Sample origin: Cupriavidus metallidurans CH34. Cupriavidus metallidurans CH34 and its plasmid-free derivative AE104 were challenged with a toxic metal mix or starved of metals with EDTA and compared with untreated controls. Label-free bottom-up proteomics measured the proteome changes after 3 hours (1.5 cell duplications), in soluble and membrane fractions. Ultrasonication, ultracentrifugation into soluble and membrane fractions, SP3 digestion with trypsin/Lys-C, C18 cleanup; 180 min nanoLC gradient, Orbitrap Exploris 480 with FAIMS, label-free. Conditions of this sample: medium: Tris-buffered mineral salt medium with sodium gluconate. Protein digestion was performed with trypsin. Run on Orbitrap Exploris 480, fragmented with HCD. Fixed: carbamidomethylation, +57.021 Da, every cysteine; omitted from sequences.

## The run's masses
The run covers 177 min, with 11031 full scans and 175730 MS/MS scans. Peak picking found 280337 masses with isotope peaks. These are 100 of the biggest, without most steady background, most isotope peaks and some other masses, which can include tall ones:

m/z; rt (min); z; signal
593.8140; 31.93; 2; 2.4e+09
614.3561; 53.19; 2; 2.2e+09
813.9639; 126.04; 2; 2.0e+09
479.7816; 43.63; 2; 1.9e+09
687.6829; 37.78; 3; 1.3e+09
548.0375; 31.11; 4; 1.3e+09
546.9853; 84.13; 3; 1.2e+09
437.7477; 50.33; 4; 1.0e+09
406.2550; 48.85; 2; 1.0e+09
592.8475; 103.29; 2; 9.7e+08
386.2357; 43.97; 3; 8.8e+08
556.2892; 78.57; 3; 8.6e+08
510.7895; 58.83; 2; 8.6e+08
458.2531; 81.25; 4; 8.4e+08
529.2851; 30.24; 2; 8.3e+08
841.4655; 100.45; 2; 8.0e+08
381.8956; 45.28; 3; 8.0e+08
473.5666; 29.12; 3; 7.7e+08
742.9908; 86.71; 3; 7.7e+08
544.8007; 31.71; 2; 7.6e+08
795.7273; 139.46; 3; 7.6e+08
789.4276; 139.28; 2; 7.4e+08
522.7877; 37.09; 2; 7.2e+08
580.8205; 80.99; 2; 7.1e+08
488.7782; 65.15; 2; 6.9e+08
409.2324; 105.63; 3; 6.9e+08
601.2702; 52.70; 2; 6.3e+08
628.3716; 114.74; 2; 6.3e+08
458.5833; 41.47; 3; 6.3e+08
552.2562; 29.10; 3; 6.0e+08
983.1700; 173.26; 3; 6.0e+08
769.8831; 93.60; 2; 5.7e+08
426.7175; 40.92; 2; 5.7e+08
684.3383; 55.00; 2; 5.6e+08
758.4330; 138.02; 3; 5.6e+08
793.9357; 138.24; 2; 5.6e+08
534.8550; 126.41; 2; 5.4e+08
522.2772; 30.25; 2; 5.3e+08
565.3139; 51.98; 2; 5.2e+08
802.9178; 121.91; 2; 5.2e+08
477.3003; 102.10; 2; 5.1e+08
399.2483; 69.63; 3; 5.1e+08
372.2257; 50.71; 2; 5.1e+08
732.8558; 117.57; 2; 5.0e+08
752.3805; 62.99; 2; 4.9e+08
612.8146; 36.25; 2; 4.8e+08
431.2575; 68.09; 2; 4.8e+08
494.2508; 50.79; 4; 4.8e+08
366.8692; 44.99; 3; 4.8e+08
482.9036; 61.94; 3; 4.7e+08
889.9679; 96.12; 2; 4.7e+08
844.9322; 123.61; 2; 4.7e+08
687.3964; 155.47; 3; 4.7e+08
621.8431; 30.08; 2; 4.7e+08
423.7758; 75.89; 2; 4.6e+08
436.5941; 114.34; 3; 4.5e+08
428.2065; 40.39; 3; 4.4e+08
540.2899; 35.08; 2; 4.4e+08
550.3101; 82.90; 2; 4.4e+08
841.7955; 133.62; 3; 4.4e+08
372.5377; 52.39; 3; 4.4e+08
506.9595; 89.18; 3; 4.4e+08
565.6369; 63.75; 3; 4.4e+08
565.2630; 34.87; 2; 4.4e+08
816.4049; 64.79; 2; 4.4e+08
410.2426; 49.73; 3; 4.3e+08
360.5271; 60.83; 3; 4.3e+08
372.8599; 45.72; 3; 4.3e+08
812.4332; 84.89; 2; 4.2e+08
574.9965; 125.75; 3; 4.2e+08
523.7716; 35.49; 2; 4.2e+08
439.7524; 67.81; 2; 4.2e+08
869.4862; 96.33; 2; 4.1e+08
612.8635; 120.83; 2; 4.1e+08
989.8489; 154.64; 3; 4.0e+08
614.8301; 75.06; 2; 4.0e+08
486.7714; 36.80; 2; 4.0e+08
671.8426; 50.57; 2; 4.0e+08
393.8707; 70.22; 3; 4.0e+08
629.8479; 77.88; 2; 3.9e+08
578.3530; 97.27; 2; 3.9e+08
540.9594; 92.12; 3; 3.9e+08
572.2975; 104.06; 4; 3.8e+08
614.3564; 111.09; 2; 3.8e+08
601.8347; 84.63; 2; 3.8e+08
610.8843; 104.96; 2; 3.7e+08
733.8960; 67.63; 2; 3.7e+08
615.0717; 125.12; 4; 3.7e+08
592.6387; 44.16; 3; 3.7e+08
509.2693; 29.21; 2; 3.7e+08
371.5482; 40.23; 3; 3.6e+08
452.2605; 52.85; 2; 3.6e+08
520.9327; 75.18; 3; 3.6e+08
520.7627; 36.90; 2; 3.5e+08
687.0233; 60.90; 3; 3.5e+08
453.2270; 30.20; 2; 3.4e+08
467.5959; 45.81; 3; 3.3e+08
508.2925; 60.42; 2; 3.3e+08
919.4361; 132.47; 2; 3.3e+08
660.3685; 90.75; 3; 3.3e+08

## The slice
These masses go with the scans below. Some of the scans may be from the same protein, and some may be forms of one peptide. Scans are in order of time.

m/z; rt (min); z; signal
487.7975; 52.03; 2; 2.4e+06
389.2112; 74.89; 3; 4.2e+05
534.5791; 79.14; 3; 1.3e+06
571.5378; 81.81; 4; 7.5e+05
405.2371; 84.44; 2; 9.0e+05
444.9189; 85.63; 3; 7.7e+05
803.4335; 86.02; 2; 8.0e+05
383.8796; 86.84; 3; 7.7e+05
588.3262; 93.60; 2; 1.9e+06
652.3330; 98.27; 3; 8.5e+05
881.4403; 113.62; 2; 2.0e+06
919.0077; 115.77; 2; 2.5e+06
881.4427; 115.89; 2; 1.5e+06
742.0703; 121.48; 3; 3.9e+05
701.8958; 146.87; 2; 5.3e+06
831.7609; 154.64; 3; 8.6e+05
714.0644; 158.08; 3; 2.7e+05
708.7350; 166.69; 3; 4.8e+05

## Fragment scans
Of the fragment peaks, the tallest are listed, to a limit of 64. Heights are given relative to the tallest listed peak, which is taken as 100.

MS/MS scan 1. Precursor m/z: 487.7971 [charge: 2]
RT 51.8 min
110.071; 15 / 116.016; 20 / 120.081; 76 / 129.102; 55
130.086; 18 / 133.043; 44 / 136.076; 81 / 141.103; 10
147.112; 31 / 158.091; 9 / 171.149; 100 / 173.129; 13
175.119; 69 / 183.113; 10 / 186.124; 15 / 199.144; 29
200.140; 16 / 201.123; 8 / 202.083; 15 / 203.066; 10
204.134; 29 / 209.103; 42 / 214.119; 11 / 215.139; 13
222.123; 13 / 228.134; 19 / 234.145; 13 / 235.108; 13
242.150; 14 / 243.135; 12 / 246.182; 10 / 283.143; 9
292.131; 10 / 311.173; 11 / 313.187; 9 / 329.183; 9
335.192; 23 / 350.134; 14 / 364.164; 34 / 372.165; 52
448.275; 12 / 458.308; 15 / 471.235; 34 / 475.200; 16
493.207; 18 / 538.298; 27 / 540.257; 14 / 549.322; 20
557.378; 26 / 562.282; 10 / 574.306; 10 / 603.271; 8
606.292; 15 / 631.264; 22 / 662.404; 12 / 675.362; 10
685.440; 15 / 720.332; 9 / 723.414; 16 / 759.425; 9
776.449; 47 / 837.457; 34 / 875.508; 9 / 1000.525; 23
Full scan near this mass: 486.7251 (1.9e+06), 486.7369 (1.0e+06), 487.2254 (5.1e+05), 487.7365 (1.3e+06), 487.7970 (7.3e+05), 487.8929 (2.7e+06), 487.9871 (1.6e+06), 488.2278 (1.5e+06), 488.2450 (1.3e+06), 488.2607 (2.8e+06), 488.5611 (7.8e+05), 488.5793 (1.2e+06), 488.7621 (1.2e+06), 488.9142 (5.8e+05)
Best hit: VVNLTLTSK (99%)
Source protein: Regulatory protein, MarR family (Rmet_1601, Q1LMZ2)
Interpreted peaks: 129.102 is y1-H2O | 130.086 is y1-NH3 | 147.112 is y1 | 171.149 is a2 | 199.144 is b2 | 234.145 is y2 | 311.173 is internal-NLT-H2O | 313.187 is b3 | 329.183 is internal-NLT | 335.192 is y3 | 448.275 is y4 | 549.322 is y5 | 662.404 is y6 | 759.425 is y7-NH3 | 776.449 is y7 | 875.508 is y8
Likely interfering peptide: AHYVCLNIECGK, 3+, precursor 488.56. Ions: 204.134 is y2 | 209.103 is b2 | 364.164 is y3 | 372.165 is b3 | 471.235 is b4 | 493.207 is y4 | 606.292 is y5 | 631.264 is b5 | 720.332 is y6

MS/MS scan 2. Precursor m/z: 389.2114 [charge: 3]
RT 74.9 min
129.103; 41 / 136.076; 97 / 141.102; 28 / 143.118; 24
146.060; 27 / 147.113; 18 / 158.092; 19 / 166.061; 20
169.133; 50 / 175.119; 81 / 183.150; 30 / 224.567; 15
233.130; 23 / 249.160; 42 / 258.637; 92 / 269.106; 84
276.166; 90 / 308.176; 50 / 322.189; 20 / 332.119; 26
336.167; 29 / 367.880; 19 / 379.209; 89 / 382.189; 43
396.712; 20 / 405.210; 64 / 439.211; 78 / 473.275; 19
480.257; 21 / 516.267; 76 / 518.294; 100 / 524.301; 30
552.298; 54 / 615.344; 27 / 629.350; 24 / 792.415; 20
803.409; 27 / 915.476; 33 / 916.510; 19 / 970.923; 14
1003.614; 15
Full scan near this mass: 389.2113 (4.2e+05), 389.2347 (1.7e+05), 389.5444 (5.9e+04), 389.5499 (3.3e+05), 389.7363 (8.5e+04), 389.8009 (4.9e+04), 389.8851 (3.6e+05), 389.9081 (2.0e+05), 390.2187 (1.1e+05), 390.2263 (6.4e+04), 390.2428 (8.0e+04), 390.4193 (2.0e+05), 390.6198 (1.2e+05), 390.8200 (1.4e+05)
Best hit: M(ox)LLYLHGFR (99%)
Source protein: Esterase (Rmet_3059, Q1LIU5)
Interpreted peaks: 136.076 is immonium Y | 158.092 is y1-NH3 | 175.119 is y1 | 233.130 is a2 | 258.637 is y4(2+) | 322.189 is y2 | 367.880 is p-CH4SO(3+) | 379.209 is y3 | 396.712 is y6(2+) | 473.275 is b4-CH4SO | 516.267 is y4 | 629.350 is y5 | 792.415 is y6

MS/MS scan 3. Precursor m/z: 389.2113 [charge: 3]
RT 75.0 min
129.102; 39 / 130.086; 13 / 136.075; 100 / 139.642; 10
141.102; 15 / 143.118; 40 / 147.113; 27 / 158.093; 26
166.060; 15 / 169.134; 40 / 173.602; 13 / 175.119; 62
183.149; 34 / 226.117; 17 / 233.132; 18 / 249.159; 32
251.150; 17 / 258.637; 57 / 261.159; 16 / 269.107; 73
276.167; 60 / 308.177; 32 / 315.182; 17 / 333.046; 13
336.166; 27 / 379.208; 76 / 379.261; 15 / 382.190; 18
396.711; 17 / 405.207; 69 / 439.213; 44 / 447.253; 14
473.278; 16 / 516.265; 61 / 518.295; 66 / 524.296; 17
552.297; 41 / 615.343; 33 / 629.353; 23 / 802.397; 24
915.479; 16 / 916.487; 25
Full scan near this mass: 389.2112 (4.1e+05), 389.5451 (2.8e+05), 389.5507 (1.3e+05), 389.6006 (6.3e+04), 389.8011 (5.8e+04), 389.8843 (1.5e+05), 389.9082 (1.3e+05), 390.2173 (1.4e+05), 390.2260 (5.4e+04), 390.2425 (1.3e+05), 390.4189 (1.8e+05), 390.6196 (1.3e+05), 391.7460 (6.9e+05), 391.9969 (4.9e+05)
Same precursor as scan 2 and at about the same time. Shared peaks include that scan's y1, y3, y4, y4(2+), y5 and y6(2+).
Best hit: M(ox)LLYLHGFR (99%)
Source protein: Esterase (Rmet_3059, Q1LIU5)
Interpreted peaks: 136.075 is immonium Y | 158.093 is y1-NH3 | 175.119 is y1 | 233.132 is a2 | 258.637 is y4(2+) | 315.182 is y5(2+) | 379.208 is y3 | 396.711 is y6(2+) | 473.278 is b4-CH4SO | 516.265 is y4 | 629.353 is y5

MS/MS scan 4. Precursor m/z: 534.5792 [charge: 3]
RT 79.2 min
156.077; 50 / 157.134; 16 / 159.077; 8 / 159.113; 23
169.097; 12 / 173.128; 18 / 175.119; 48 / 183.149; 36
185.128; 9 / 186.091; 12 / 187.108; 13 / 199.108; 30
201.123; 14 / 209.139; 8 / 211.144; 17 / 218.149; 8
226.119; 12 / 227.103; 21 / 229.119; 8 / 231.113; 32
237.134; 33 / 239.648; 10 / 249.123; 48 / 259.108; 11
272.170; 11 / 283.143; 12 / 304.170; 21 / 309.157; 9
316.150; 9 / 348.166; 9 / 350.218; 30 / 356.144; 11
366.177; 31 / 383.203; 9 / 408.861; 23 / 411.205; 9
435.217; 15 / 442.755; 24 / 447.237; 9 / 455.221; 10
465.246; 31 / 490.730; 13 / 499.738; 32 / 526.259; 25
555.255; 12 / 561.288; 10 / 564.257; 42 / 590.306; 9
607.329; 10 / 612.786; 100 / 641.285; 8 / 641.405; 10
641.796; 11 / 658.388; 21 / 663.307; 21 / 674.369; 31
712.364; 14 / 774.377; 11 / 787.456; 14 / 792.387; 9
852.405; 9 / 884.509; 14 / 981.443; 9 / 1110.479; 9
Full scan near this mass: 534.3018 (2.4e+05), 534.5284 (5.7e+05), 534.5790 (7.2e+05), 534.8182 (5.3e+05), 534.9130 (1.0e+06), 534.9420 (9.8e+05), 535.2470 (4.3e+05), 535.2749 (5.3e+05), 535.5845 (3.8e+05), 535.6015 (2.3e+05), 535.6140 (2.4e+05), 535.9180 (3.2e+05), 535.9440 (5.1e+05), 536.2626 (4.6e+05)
Best hit: EFTPEEFDEFRR (99%)
Source protein: Regulatory protein, MarR family (Rmet_1601, Q1LMZ2)
Interpreted peaks: 175.119 is y1 | 239.648 is y3(2+) | 249.123 is a2 | 259.108 is b2-H2O | 304.170 is y4(2+) | 356.144 is internal-PEE | 408.861 is y9(3+) | 435.217 is y6(2+) | 490.730 is y7-H2O(2+) | 499.738 is y7(2+) | 555.255 is y8-H2O(2+) | 564.257 is y8(2+) | 590.306 is y4-NH3 | 607.329 is y4 | 612.786 is y9(2+) | 663.307 is y10(2+) | 852.405 is y6-NH3 | 981.443 is y7-NH3 | 1110.479 is y8-NH3

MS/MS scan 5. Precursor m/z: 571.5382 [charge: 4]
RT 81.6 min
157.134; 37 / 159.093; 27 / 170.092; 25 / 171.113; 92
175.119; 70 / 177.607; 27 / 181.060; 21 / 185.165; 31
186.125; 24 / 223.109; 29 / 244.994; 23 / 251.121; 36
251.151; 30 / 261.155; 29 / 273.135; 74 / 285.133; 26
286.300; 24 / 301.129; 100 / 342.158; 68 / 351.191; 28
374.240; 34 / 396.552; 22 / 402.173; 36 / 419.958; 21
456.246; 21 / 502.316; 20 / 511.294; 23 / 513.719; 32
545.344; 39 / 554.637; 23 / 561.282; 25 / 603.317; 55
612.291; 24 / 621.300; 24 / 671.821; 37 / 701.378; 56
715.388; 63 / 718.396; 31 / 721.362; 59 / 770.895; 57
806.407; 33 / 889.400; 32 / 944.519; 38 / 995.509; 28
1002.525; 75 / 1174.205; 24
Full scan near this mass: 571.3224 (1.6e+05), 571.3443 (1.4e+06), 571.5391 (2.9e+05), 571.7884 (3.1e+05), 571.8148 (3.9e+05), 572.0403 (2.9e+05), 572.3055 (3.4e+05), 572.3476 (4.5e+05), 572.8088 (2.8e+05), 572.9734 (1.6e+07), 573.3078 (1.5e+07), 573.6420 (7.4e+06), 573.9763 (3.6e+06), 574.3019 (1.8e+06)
Best hit: HYTPENFHLTQSIGFHLNK (90%)
Source protein: Regulatory protein, MarR family (Rmet_1601, Q1LMZ2)
Interpreted peaks: 261.155 is y2 | 273.135 is a2 | 301.129 is b2 | 342.158 is internal-GFH | 374.240 is y3 | 402.173 is b3 | 511.294 is y4 | 513.719 is b8(2+) | 715.388 is y6 | 889.400 is b7

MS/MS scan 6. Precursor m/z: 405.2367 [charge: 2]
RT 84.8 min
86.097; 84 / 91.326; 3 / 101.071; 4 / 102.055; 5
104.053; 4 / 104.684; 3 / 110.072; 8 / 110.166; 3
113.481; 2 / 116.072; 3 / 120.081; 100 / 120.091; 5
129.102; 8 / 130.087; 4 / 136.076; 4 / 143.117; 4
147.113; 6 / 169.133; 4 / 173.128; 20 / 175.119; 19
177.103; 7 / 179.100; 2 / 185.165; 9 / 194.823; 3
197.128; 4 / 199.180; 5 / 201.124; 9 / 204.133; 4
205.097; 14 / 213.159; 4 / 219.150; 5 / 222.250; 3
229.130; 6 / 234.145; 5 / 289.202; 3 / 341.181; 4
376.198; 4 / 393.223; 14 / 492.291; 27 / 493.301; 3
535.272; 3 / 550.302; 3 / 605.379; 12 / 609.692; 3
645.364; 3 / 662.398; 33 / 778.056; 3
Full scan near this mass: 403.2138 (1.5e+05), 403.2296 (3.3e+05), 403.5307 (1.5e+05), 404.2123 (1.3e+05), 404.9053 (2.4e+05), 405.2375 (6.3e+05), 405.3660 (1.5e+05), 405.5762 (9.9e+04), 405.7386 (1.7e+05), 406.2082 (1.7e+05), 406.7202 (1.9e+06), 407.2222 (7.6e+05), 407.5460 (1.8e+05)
Best hit: FGLVFAR (99%)
Source protein: Enoyl-CoA hydratase (Rmet_5094, Q1LD23)
Interpreted peaks: 86.097 is immonium L/I | 120.081 is immonium F | 175.119 is y1 | 177.103 is a2 | 185.165 is internal-LV-CO | 205.097 is b2 | 213.159 is internal-LV | 229.130 is y2-NH3 | 376.198 is y3-NH3 | 393.223 is y3 | 492.291 is y4 | 605.379 is y5 | 645.364 is y6-NH3 | 662.398 is y6

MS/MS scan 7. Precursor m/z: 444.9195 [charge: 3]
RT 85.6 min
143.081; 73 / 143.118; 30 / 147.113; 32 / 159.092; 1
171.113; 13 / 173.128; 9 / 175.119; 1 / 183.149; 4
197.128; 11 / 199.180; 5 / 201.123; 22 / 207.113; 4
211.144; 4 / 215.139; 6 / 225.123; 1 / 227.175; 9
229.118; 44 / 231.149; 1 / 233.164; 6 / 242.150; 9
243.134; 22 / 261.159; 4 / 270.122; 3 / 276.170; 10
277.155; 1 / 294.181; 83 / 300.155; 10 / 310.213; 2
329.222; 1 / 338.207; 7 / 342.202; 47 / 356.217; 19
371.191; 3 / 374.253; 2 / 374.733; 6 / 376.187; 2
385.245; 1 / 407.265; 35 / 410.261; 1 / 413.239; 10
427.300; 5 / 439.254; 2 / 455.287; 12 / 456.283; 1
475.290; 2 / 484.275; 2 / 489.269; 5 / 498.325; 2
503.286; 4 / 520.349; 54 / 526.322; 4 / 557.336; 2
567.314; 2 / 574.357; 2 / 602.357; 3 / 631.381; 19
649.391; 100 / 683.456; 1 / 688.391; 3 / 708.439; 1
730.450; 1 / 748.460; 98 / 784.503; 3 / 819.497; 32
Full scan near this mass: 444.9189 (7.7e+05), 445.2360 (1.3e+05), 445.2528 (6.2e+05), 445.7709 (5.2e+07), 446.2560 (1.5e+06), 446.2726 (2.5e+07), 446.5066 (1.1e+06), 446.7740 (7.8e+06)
Best hit: QWSFTLRPGLK (90%)
Source protein: Oligopeptide/dipeptide ABC transporter (dppA, Q1LD29)
Interpreted peaks: 147.113 is y1 | 159.092 is immonium W | 683.456 is y6 | 784.503 is y7
Likely interfering peptide: AAVELLFK, 2+, precursor 445.77. Ions: 143.081 is b2 | 242.150 is b3 | 294.181 is y2 | 371.191 is b4 | 407.265 is y3 | 484.275 is b5 | 520.349 is y4 | 649.391 is y5 | 748.460 is y6 | 819.497 is y7

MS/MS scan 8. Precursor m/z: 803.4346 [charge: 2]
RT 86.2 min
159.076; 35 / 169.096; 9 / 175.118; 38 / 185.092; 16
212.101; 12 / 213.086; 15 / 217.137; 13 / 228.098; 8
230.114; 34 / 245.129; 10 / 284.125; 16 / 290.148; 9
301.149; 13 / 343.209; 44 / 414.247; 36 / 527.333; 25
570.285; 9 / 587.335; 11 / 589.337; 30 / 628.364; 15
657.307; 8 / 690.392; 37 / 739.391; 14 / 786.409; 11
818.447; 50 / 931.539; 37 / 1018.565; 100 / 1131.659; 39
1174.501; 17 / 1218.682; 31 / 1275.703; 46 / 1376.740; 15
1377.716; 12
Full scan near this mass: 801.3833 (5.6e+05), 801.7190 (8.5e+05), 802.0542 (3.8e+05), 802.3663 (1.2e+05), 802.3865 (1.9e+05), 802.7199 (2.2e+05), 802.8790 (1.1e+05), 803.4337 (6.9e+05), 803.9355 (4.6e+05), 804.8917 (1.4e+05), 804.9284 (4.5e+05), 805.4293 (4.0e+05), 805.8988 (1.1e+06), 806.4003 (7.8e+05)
Best hit: TGATGSLSIQYLAPAR (99%)
Source protein: Thioesterase domain-containing protein (Rmet_1582, Q1LN11)
Interpreted peaks: 159.076 is b2 | 169.096 is internal-AP | 175.118 is y1 | 212.101 is b3-H2O | 230.114 is b3 | 343.209 is y3 | 414.247 is y4 | 527.333 is y5 | 570.285 is b7-H2O | 690.392 is y6 | 818.447 is y7 | 931.539 is y8 | 1018.565 is y9 | 1131.659 is y10 | 1218.682 is y11 | 1275.703 is y12 | 1376.740 is y13

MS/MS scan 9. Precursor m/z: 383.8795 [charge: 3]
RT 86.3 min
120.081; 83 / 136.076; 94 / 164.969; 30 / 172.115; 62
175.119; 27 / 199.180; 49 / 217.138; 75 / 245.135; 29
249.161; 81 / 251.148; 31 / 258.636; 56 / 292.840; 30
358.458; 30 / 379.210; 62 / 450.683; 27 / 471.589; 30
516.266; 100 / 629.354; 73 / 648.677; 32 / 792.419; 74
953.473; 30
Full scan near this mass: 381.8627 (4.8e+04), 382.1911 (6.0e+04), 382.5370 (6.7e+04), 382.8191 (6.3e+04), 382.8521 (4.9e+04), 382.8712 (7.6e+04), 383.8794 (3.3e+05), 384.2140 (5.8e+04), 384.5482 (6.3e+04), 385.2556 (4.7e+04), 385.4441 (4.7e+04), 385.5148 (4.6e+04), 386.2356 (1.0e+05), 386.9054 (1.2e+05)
Compared with scan 3, the neutral mass is about 16.00 Da lighter. Recurring here: that scan's y1, y3, y4, y4(2+) and y5.
Best hit: MLLYLHGFR (99%)
Source protein: Esterase (Rmet_3059, Q1LIU5)
Interpreted peaks: 120.081 is immonium F | 136.076 is immonium Y | 175.119 is y1 | 217.138 is a2 | 245.135 is b2 | 258.636 is y4(2+) | 379.210 is y3 | 516.266 is y4 | 629.354 is y5 | 792.419 is y6

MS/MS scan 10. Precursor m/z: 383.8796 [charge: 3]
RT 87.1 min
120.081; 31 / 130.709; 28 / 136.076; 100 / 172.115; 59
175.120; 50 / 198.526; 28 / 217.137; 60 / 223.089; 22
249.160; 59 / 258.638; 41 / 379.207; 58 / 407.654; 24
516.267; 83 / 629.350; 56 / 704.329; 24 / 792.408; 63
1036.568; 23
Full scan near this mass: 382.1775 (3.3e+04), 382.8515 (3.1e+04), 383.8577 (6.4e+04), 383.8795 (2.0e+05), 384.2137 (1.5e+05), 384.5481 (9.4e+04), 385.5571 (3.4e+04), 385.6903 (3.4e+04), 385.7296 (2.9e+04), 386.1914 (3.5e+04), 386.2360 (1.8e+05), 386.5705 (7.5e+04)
Same precursor as scan 9. Recurring here: scan 9's y1, y3, y4, y4(2+), y5 and y6.
Best hit: MLLYLHGFR (99%)
Source protein: Esterase (Rmet_3059, Q1LIU5)
Interpreted peaks: 120.081 is immonium F | 136.076 is immonium Y | 175.120 is y1 | 217.137 is a2 | 258.638 is y4(2+) | 379.207 is y3 | 516.267 is y4 | 629.350 is y5 | 792.408 is y6

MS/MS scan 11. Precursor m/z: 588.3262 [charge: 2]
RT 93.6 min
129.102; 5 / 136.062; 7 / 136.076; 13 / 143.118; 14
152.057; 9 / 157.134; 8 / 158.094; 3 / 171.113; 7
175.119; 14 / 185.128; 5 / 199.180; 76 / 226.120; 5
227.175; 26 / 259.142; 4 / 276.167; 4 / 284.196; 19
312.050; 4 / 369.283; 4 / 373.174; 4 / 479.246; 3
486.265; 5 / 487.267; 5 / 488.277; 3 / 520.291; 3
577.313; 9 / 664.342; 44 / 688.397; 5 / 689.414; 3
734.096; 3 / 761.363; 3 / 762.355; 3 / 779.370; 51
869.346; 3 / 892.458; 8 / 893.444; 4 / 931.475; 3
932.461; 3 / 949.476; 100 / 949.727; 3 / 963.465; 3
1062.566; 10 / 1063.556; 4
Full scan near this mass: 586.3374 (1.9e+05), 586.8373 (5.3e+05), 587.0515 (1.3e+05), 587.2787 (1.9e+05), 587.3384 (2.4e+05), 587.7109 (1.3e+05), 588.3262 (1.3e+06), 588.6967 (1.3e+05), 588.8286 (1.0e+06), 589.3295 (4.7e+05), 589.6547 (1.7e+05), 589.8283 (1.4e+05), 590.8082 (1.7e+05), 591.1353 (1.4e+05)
Best hit: LLGIDSGLMTR (99%)
Source protein: Regulatory protein, MarR family (Rmet_1601, Q1LMZ2)
Interpreted peaks: 143.118 is internal-LG-CO | 158.094 is y1-NH3 | 171.113 is internal-LG | 175.119 is y1 | 199.180 is a2 | 227.175 is b2 | 259.142 is y2-NH3 | 276.167 is y2 | 284.196 is b3 | 373.174 is internal-GIDS | 520.291 is y4 | 577.313 is y5 | 664.342 is y6 | 761.363 is y7-H2O | 779.370 is y7 | 892.458 is y8 | 931.475 is y9-H2O | 949.476 is y9 | 1062.566 is y10

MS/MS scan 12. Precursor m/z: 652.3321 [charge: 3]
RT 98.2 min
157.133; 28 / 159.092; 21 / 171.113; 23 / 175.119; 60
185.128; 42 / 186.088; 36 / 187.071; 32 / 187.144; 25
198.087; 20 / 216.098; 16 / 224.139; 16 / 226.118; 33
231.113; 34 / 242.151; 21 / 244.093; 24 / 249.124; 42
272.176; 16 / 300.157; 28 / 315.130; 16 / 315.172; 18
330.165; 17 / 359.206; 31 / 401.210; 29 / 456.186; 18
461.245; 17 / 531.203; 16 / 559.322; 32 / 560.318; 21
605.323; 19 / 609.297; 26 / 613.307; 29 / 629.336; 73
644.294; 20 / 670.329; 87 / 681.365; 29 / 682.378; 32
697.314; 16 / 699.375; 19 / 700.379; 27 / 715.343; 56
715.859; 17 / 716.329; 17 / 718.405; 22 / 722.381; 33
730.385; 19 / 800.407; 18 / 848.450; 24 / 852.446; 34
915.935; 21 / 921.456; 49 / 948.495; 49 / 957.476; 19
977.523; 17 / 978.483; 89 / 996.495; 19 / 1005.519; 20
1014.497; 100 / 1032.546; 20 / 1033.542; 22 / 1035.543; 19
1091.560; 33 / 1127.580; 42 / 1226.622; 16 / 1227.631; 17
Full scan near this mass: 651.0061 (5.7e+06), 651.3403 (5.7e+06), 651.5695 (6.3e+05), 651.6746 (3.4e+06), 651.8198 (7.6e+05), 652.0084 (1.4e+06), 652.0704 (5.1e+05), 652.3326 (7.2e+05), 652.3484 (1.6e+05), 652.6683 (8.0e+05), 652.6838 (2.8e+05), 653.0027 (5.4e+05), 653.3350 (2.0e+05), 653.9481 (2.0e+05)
Best hit: AGGETDIAIIGSSLGGFYAR (99%)
Source protein: Esterase (Rmet_3059, Q1LIU5)
Interpreted peaks: 175.119 is y1 | 186.088 is b3 | 244.093 is internal-GGE | 315.130 is b4 | 330.165 is internal-TDI | 531.203 is b6 | 613.307 is y5 | 670.329 is y6 | 697.314 is b8-H2O | 957.476 is y9 | 996.495 is y10-H2O | 1014.497 is y10 | 1127.580 is y11

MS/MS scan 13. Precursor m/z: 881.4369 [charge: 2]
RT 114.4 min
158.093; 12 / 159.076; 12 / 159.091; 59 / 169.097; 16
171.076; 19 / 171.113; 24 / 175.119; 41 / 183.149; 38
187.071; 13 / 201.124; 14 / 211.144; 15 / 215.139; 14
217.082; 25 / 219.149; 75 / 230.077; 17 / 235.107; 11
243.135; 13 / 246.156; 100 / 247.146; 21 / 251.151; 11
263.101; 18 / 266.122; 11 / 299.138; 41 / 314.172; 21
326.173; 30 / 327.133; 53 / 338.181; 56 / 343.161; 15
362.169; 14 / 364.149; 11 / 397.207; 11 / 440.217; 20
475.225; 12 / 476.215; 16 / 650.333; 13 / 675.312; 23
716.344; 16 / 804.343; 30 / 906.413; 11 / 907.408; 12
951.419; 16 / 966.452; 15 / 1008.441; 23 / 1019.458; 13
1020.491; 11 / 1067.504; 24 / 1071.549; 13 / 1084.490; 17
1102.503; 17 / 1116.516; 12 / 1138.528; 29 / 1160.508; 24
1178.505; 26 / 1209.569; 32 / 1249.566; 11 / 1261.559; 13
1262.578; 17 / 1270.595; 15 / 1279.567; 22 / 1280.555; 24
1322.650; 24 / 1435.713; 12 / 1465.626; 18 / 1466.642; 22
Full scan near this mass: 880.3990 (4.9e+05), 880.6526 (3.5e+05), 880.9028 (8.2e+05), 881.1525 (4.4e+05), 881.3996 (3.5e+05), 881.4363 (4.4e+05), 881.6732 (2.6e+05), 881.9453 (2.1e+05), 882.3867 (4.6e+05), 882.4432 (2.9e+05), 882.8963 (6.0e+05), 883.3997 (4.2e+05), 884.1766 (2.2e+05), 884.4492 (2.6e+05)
Best hit: YYLLAATGDEVLDYR (99%)
Source protein: Esterase (Rmet_3059, Q1LIU5)
Interpreted peaks: 158.093 is y1-NH3 | 175.119 is y1 | 299.138 is a2 | 327.133 is b2 | 338.181 is y2 | 440.217 is b3 | 966.452 is y8 | 1067.504 is y9 | 1138.528 is y10 | 1209.569 is y11 | 1322.650 is y12

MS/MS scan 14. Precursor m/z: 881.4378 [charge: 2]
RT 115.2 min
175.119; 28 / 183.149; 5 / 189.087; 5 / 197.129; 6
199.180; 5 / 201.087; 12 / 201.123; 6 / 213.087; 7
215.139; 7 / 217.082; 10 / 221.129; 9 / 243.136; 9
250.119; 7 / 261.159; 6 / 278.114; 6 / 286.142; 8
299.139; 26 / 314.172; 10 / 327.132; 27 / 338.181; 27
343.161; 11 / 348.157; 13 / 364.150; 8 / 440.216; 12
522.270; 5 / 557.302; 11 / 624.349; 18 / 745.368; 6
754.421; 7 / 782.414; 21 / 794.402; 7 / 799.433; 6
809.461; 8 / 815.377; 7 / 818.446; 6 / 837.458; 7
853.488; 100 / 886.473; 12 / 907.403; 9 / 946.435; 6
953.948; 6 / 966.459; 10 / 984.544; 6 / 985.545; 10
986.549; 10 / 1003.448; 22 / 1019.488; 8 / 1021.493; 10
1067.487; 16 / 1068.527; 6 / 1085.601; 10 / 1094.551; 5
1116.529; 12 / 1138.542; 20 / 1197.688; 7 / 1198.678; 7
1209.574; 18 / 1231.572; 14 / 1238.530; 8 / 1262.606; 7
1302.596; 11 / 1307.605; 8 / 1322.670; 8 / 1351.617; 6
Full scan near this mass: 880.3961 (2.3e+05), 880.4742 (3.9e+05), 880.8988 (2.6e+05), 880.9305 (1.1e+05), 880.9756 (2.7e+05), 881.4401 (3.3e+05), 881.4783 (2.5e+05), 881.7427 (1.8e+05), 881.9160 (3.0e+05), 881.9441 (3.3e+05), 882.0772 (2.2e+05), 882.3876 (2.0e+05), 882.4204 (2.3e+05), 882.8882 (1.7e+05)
The same precursor as scan 13. Shared peaks include that scan's b3, y1, y2, y8, y9, y10, y11 and y12.
Best hit: YYLLAATGDEVLDYR (99%)
Source protein: Esterase (Rmet_3059, Q1LIU5)
Interpreted peaks: 175.119 is y1 | 299.139 is a2 | 327.132 is b2 | 338.181 is y2 | 440.216 is b3 | 624.349 is b5 | 794.402 is y6 | 966.459 is y8 | 1067.487 is y9 | 1138.542 is y10 | 1209.574 is y11 | 1322.670 is y12

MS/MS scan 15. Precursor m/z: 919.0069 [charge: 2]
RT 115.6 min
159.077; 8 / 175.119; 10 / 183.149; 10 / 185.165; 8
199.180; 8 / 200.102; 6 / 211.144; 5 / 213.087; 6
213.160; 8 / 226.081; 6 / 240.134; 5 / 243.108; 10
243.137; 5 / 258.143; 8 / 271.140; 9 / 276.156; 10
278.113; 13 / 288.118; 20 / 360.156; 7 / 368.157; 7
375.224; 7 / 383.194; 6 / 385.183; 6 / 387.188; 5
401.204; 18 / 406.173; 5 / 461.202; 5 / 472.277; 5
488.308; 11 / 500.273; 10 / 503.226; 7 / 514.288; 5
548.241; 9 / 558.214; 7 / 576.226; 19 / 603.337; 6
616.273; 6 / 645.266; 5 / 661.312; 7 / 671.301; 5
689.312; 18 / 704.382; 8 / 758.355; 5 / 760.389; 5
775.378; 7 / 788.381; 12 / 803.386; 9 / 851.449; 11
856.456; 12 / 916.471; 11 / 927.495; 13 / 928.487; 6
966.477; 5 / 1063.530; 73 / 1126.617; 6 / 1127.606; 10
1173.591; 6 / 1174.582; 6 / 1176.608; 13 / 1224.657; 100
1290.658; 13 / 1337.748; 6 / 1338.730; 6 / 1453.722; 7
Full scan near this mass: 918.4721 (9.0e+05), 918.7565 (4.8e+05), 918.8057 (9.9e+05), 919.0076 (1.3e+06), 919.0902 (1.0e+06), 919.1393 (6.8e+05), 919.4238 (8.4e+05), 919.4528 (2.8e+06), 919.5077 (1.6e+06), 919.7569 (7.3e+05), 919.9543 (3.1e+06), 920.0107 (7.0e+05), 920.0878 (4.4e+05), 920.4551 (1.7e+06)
Best hit: LVSAEIPSIAPEVLNER (90%)
Source protein: Regulatory protein, MarR family (Rmet_1601, Q1LMZ2)
Interpreted peaks: 175.119 is y1 | 185.165 is a2 | 213.160 is b2 | 240.134 is internal-VSA-H2O | 258.143 is internal-VSA | 288.118 is internal-SAE | 387.188 is internal-VSAE | 401.204 is internal-SAEI | 472.277 is a5 | 500.273 is b5 | 856.456 is y7 | 927.495 is y8 | 1127.606 is y10 | 1224.657 is y11 | 1337.748 is y12

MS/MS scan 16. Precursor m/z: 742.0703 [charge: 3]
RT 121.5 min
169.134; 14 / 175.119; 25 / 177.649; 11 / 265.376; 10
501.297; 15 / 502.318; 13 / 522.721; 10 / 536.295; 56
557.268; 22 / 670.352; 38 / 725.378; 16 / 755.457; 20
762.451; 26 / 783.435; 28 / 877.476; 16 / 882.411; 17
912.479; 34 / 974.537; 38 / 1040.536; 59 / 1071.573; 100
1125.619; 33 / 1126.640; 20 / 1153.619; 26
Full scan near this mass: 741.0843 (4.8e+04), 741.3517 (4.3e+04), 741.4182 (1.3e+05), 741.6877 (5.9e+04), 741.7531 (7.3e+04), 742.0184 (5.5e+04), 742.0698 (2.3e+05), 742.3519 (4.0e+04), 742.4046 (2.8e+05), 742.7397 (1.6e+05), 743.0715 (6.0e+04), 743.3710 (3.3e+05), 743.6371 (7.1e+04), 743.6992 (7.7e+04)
Best hit: RGEVDLIEQLPPDYITPLR (99%)
Source protein: Oligopeptide/dipeptide ABC transporter (dppA, Q1LD29)
Interpreted peaks: 175.119 is y1 | 536.295 is y9(2+) | 557.268 is b5 | 670.352 is b6 | 762.451 is y6 | 783.435 is b7 | 877.476 is y7 | 912.479 is b8 | 974.537 is y8 | 1040.536 is b9 | 1071.573 is y9 | 1125.619 is a10 | 1153.619 is b10

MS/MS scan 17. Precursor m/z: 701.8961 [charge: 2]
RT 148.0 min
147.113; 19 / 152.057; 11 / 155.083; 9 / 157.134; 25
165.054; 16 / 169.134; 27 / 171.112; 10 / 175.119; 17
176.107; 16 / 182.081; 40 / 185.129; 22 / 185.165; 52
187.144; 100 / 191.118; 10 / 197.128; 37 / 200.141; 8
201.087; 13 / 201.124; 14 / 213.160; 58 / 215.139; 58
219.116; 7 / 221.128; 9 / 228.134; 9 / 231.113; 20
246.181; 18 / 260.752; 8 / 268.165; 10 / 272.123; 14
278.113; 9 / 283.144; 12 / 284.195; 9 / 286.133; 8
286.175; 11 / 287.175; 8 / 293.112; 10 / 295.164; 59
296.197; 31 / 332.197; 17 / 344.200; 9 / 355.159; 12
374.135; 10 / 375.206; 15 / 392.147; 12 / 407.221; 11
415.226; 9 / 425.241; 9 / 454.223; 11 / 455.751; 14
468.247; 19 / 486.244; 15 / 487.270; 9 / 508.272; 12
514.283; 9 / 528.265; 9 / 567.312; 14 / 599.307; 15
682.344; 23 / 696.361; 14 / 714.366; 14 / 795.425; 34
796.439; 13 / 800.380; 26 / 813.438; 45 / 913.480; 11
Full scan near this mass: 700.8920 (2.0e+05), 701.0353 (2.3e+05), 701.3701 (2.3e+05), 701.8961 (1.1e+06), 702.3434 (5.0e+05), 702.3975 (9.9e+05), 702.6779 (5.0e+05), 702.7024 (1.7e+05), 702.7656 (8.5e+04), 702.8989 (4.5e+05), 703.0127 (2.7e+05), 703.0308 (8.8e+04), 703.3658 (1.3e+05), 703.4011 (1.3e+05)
Best hit: no confident match

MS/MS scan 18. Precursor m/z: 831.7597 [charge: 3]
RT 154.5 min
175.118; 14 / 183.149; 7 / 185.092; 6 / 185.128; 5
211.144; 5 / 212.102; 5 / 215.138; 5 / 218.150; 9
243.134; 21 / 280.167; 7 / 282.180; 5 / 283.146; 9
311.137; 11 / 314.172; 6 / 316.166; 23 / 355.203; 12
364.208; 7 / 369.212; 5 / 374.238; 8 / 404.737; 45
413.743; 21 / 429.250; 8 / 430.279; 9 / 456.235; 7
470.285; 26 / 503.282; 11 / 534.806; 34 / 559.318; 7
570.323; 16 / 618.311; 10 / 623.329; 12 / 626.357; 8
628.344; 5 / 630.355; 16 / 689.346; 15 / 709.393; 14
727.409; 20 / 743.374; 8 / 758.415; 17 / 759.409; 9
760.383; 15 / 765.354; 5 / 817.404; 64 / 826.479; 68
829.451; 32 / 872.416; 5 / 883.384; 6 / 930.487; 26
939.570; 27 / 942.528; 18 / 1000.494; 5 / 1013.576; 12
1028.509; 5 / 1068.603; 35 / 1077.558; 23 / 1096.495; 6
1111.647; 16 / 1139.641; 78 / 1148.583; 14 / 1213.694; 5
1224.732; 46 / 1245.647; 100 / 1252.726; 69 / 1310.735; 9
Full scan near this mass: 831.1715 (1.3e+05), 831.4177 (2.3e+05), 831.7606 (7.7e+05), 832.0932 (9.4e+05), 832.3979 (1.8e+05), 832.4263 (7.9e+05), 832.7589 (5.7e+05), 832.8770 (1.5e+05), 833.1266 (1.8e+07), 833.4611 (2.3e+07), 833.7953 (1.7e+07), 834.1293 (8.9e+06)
Best hit: YFACPMLNVSPSLAIAQAEAAIR (99%)
Source protein: Esterase (Rmet_3059, Q1LIU5)
Interpreted peaks: 175.118 is y1 | 280.167 is y5(2+) | 283.146 is a2 | 311.137 is b2 | 430.279 is y4 | 559.318 is y5 | 630.355 is y6 | 758.415 is y7 | 829.451 is y8 | 883.384 is b7 | 942.528 is y9 | 1013.576 is y10 | 1096.495 is b9 | 1213.694 is y12 | 1310.735 is y13

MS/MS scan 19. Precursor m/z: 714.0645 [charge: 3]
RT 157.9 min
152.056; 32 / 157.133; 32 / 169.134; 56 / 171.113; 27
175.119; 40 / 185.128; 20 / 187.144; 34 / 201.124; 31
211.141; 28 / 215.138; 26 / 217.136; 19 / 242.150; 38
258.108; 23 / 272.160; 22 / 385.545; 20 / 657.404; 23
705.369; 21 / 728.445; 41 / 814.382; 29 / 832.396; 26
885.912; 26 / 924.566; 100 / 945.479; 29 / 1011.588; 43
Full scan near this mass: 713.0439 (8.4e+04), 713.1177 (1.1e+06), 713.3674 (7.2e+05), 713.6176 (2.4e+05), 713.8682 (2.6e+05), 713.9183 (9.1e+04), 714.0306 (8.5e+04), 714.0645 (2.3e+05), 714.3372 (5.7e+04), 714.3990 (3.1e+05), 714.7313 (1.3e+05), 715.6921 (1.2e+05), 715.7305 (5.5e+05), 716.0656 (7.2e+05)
Best hit: NAAM(ox)IESVLIASPVAQALGIR (90%)
Source protein: Thioesterase domain-containing protein (Rmet_1582, Q1LN11)
Interpreted peaks: 157.133 is internal-IA-CO | 171.113 is internal-VA | 175.119 is y1 | 185.128 is internal-IA | 242.150 is internal-ALG | 272.160 is internal-IAS | 657.404 is y6 | 728.445 is y7 | 814.382 is b8-H2O | 832.396 is b8 | 924.566 is y9 | 945.479 is b9 | 1011.588 is y10

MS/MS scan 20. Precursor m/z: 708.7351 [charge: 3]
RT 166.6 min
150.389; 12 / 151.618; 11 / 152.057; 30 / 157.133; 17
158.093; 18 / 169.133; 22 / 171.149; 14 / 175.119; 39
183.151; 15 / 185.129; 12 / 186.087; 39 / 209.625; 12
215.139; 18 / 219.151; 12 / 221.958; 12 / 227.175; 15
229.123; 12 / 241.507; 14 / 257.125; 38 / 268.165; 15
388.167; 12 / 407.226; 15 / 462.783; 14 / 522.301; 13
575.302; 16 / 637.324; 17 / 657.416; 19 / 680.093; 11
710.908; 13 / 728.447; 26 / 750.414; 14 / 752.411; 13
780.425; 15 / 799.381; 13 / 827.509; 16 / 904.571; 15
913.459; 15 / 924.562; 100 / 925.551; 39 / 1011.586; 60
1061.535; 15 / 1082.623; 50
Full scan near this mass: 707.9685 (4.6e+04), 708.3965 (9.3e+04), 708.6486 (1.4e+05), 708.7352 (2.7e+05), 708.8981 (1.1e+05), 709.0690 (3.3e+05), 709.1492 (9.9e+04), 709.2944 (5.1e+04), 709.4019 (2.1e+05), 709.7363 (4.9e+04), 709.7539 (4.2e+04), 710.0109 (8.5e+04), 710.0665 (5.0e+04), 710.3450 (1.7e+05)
Against scan 19, this peptide measures about 15.99 Da lighter. Shared peaks include scan 19's y1, y6, y7, y9 and y10.
Best hit: NAAMIESVLIASPVAQALGIR (99%)
Source protein: Thioesterase domain-containing protein (Rmet_1582, Q1LN11)
Interpreted peaks: 157.133 is internal-IA-CO | 158.093 is a2 | 175.119 is y1 | 185.129 is internal-IA | 186.087 is b2 | 227.175 is internal-LI | 257.125 is b3 | 268.165 is internal-PVA | 388.167 is b4 | 462.783 is y9(2+) | 657.416 is y6 | 728.447 is y7 | 799.381 is b8-NH3 | 827.509 is y8 | 924.562 is y9 | 1011.586 is y10 | 1082.623 is y11

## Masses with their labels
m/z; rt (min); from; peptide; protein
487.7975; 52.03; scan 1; VVNLTLTSK; Regulatory protein, MarR family (Q1LMZ2)
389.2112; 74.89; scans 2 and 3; M(ox)LLYLHGFR; Esterase (Q1LIU5)
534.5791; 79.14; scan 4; EFTPEEFDEFRR; Regulatory protein, MarR family (Q1LMZ2)
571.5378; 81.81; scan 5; HYTPENFHLTQSIGFHLNK; Regulatory protein, MarR family (Q1LMZ2)
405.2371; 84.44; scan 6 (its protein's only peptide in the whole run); FGLVFAR; Enoyl-CoA hydratase (Q1LD23) (rests on one peptide)
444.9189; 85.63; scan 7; QWSFTLRPGLK; dppA
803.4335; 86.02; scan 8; TGATGSLSIQYLAPAR; Thioesterase domain-containing protein (Q1LN11)
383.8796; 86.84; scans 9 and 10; MLLYLHGFR; Esterase (Q1LIU5)
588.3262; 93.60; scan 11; LLGIDSGLMTR; Regulatory protein, MarR family (Q1LMZ2)
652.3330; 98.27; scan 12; AGGETDIAIIGSSLGGFYAR; Esterase (Q1LIU5)
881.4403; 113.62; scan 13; YYLLAATGDEVLDYR; Esterase (Q1LIU5)
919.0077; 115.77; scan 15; LVSAEIPSIAPEVLNER; Regulatory protein, MarR family (Q1LMZ2)
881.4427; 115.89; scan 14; YYLLAATGDEVLDYR; Esterase (Q1LIU5)
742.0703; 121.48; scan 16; RGEVDLIEQLPPDYITPLR; dppA
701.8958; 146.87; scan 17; no label; -
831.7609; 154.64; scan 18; YFACPMLNVSPSLAIAQAEAAIR; Esterase (Q1LIU5)
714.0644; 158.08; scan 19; NAAM(ox)IESVLIASPVAQALGIR; Thioesterase domain-containing protein (Q1LN11)
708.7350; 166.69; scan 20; NAAMIESVLIASPVAQALGIR; Thioesterase domain-containing protein (Q1LN11)

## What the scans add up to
- Scans 1, 4, 5, 11 and 15: 5 peptides of Regulatory protein, MarR family (Rmet_1601, Q1LMZ2). These scans cover residues 3-21, 64-74, 96-104, 107-123 and 126-137 of its 145 residues.
- Scans 2, 3, 9, 10, 12, 13, 14 and 18: 4 peptides of Esterase (Rmet_3059, Q1LIU5). These scans cover residues 1-9, 32-54, 58-77 and 140-154 of its 199 residues.
- Scans 7 and 16: 2 peptides of Oligopeptide/dipeptide ABC transporter (dppA, Q1LD29). These scans cover residues 89-99 and 250-268 of its 527 residues.
- Scans 8, 19 and 20: 2 peptides of Thioesterase domain-containing protein (Rmet_1582, Q1LN11). These scans cover residues 12-32 and 86-101 of its 146 residues.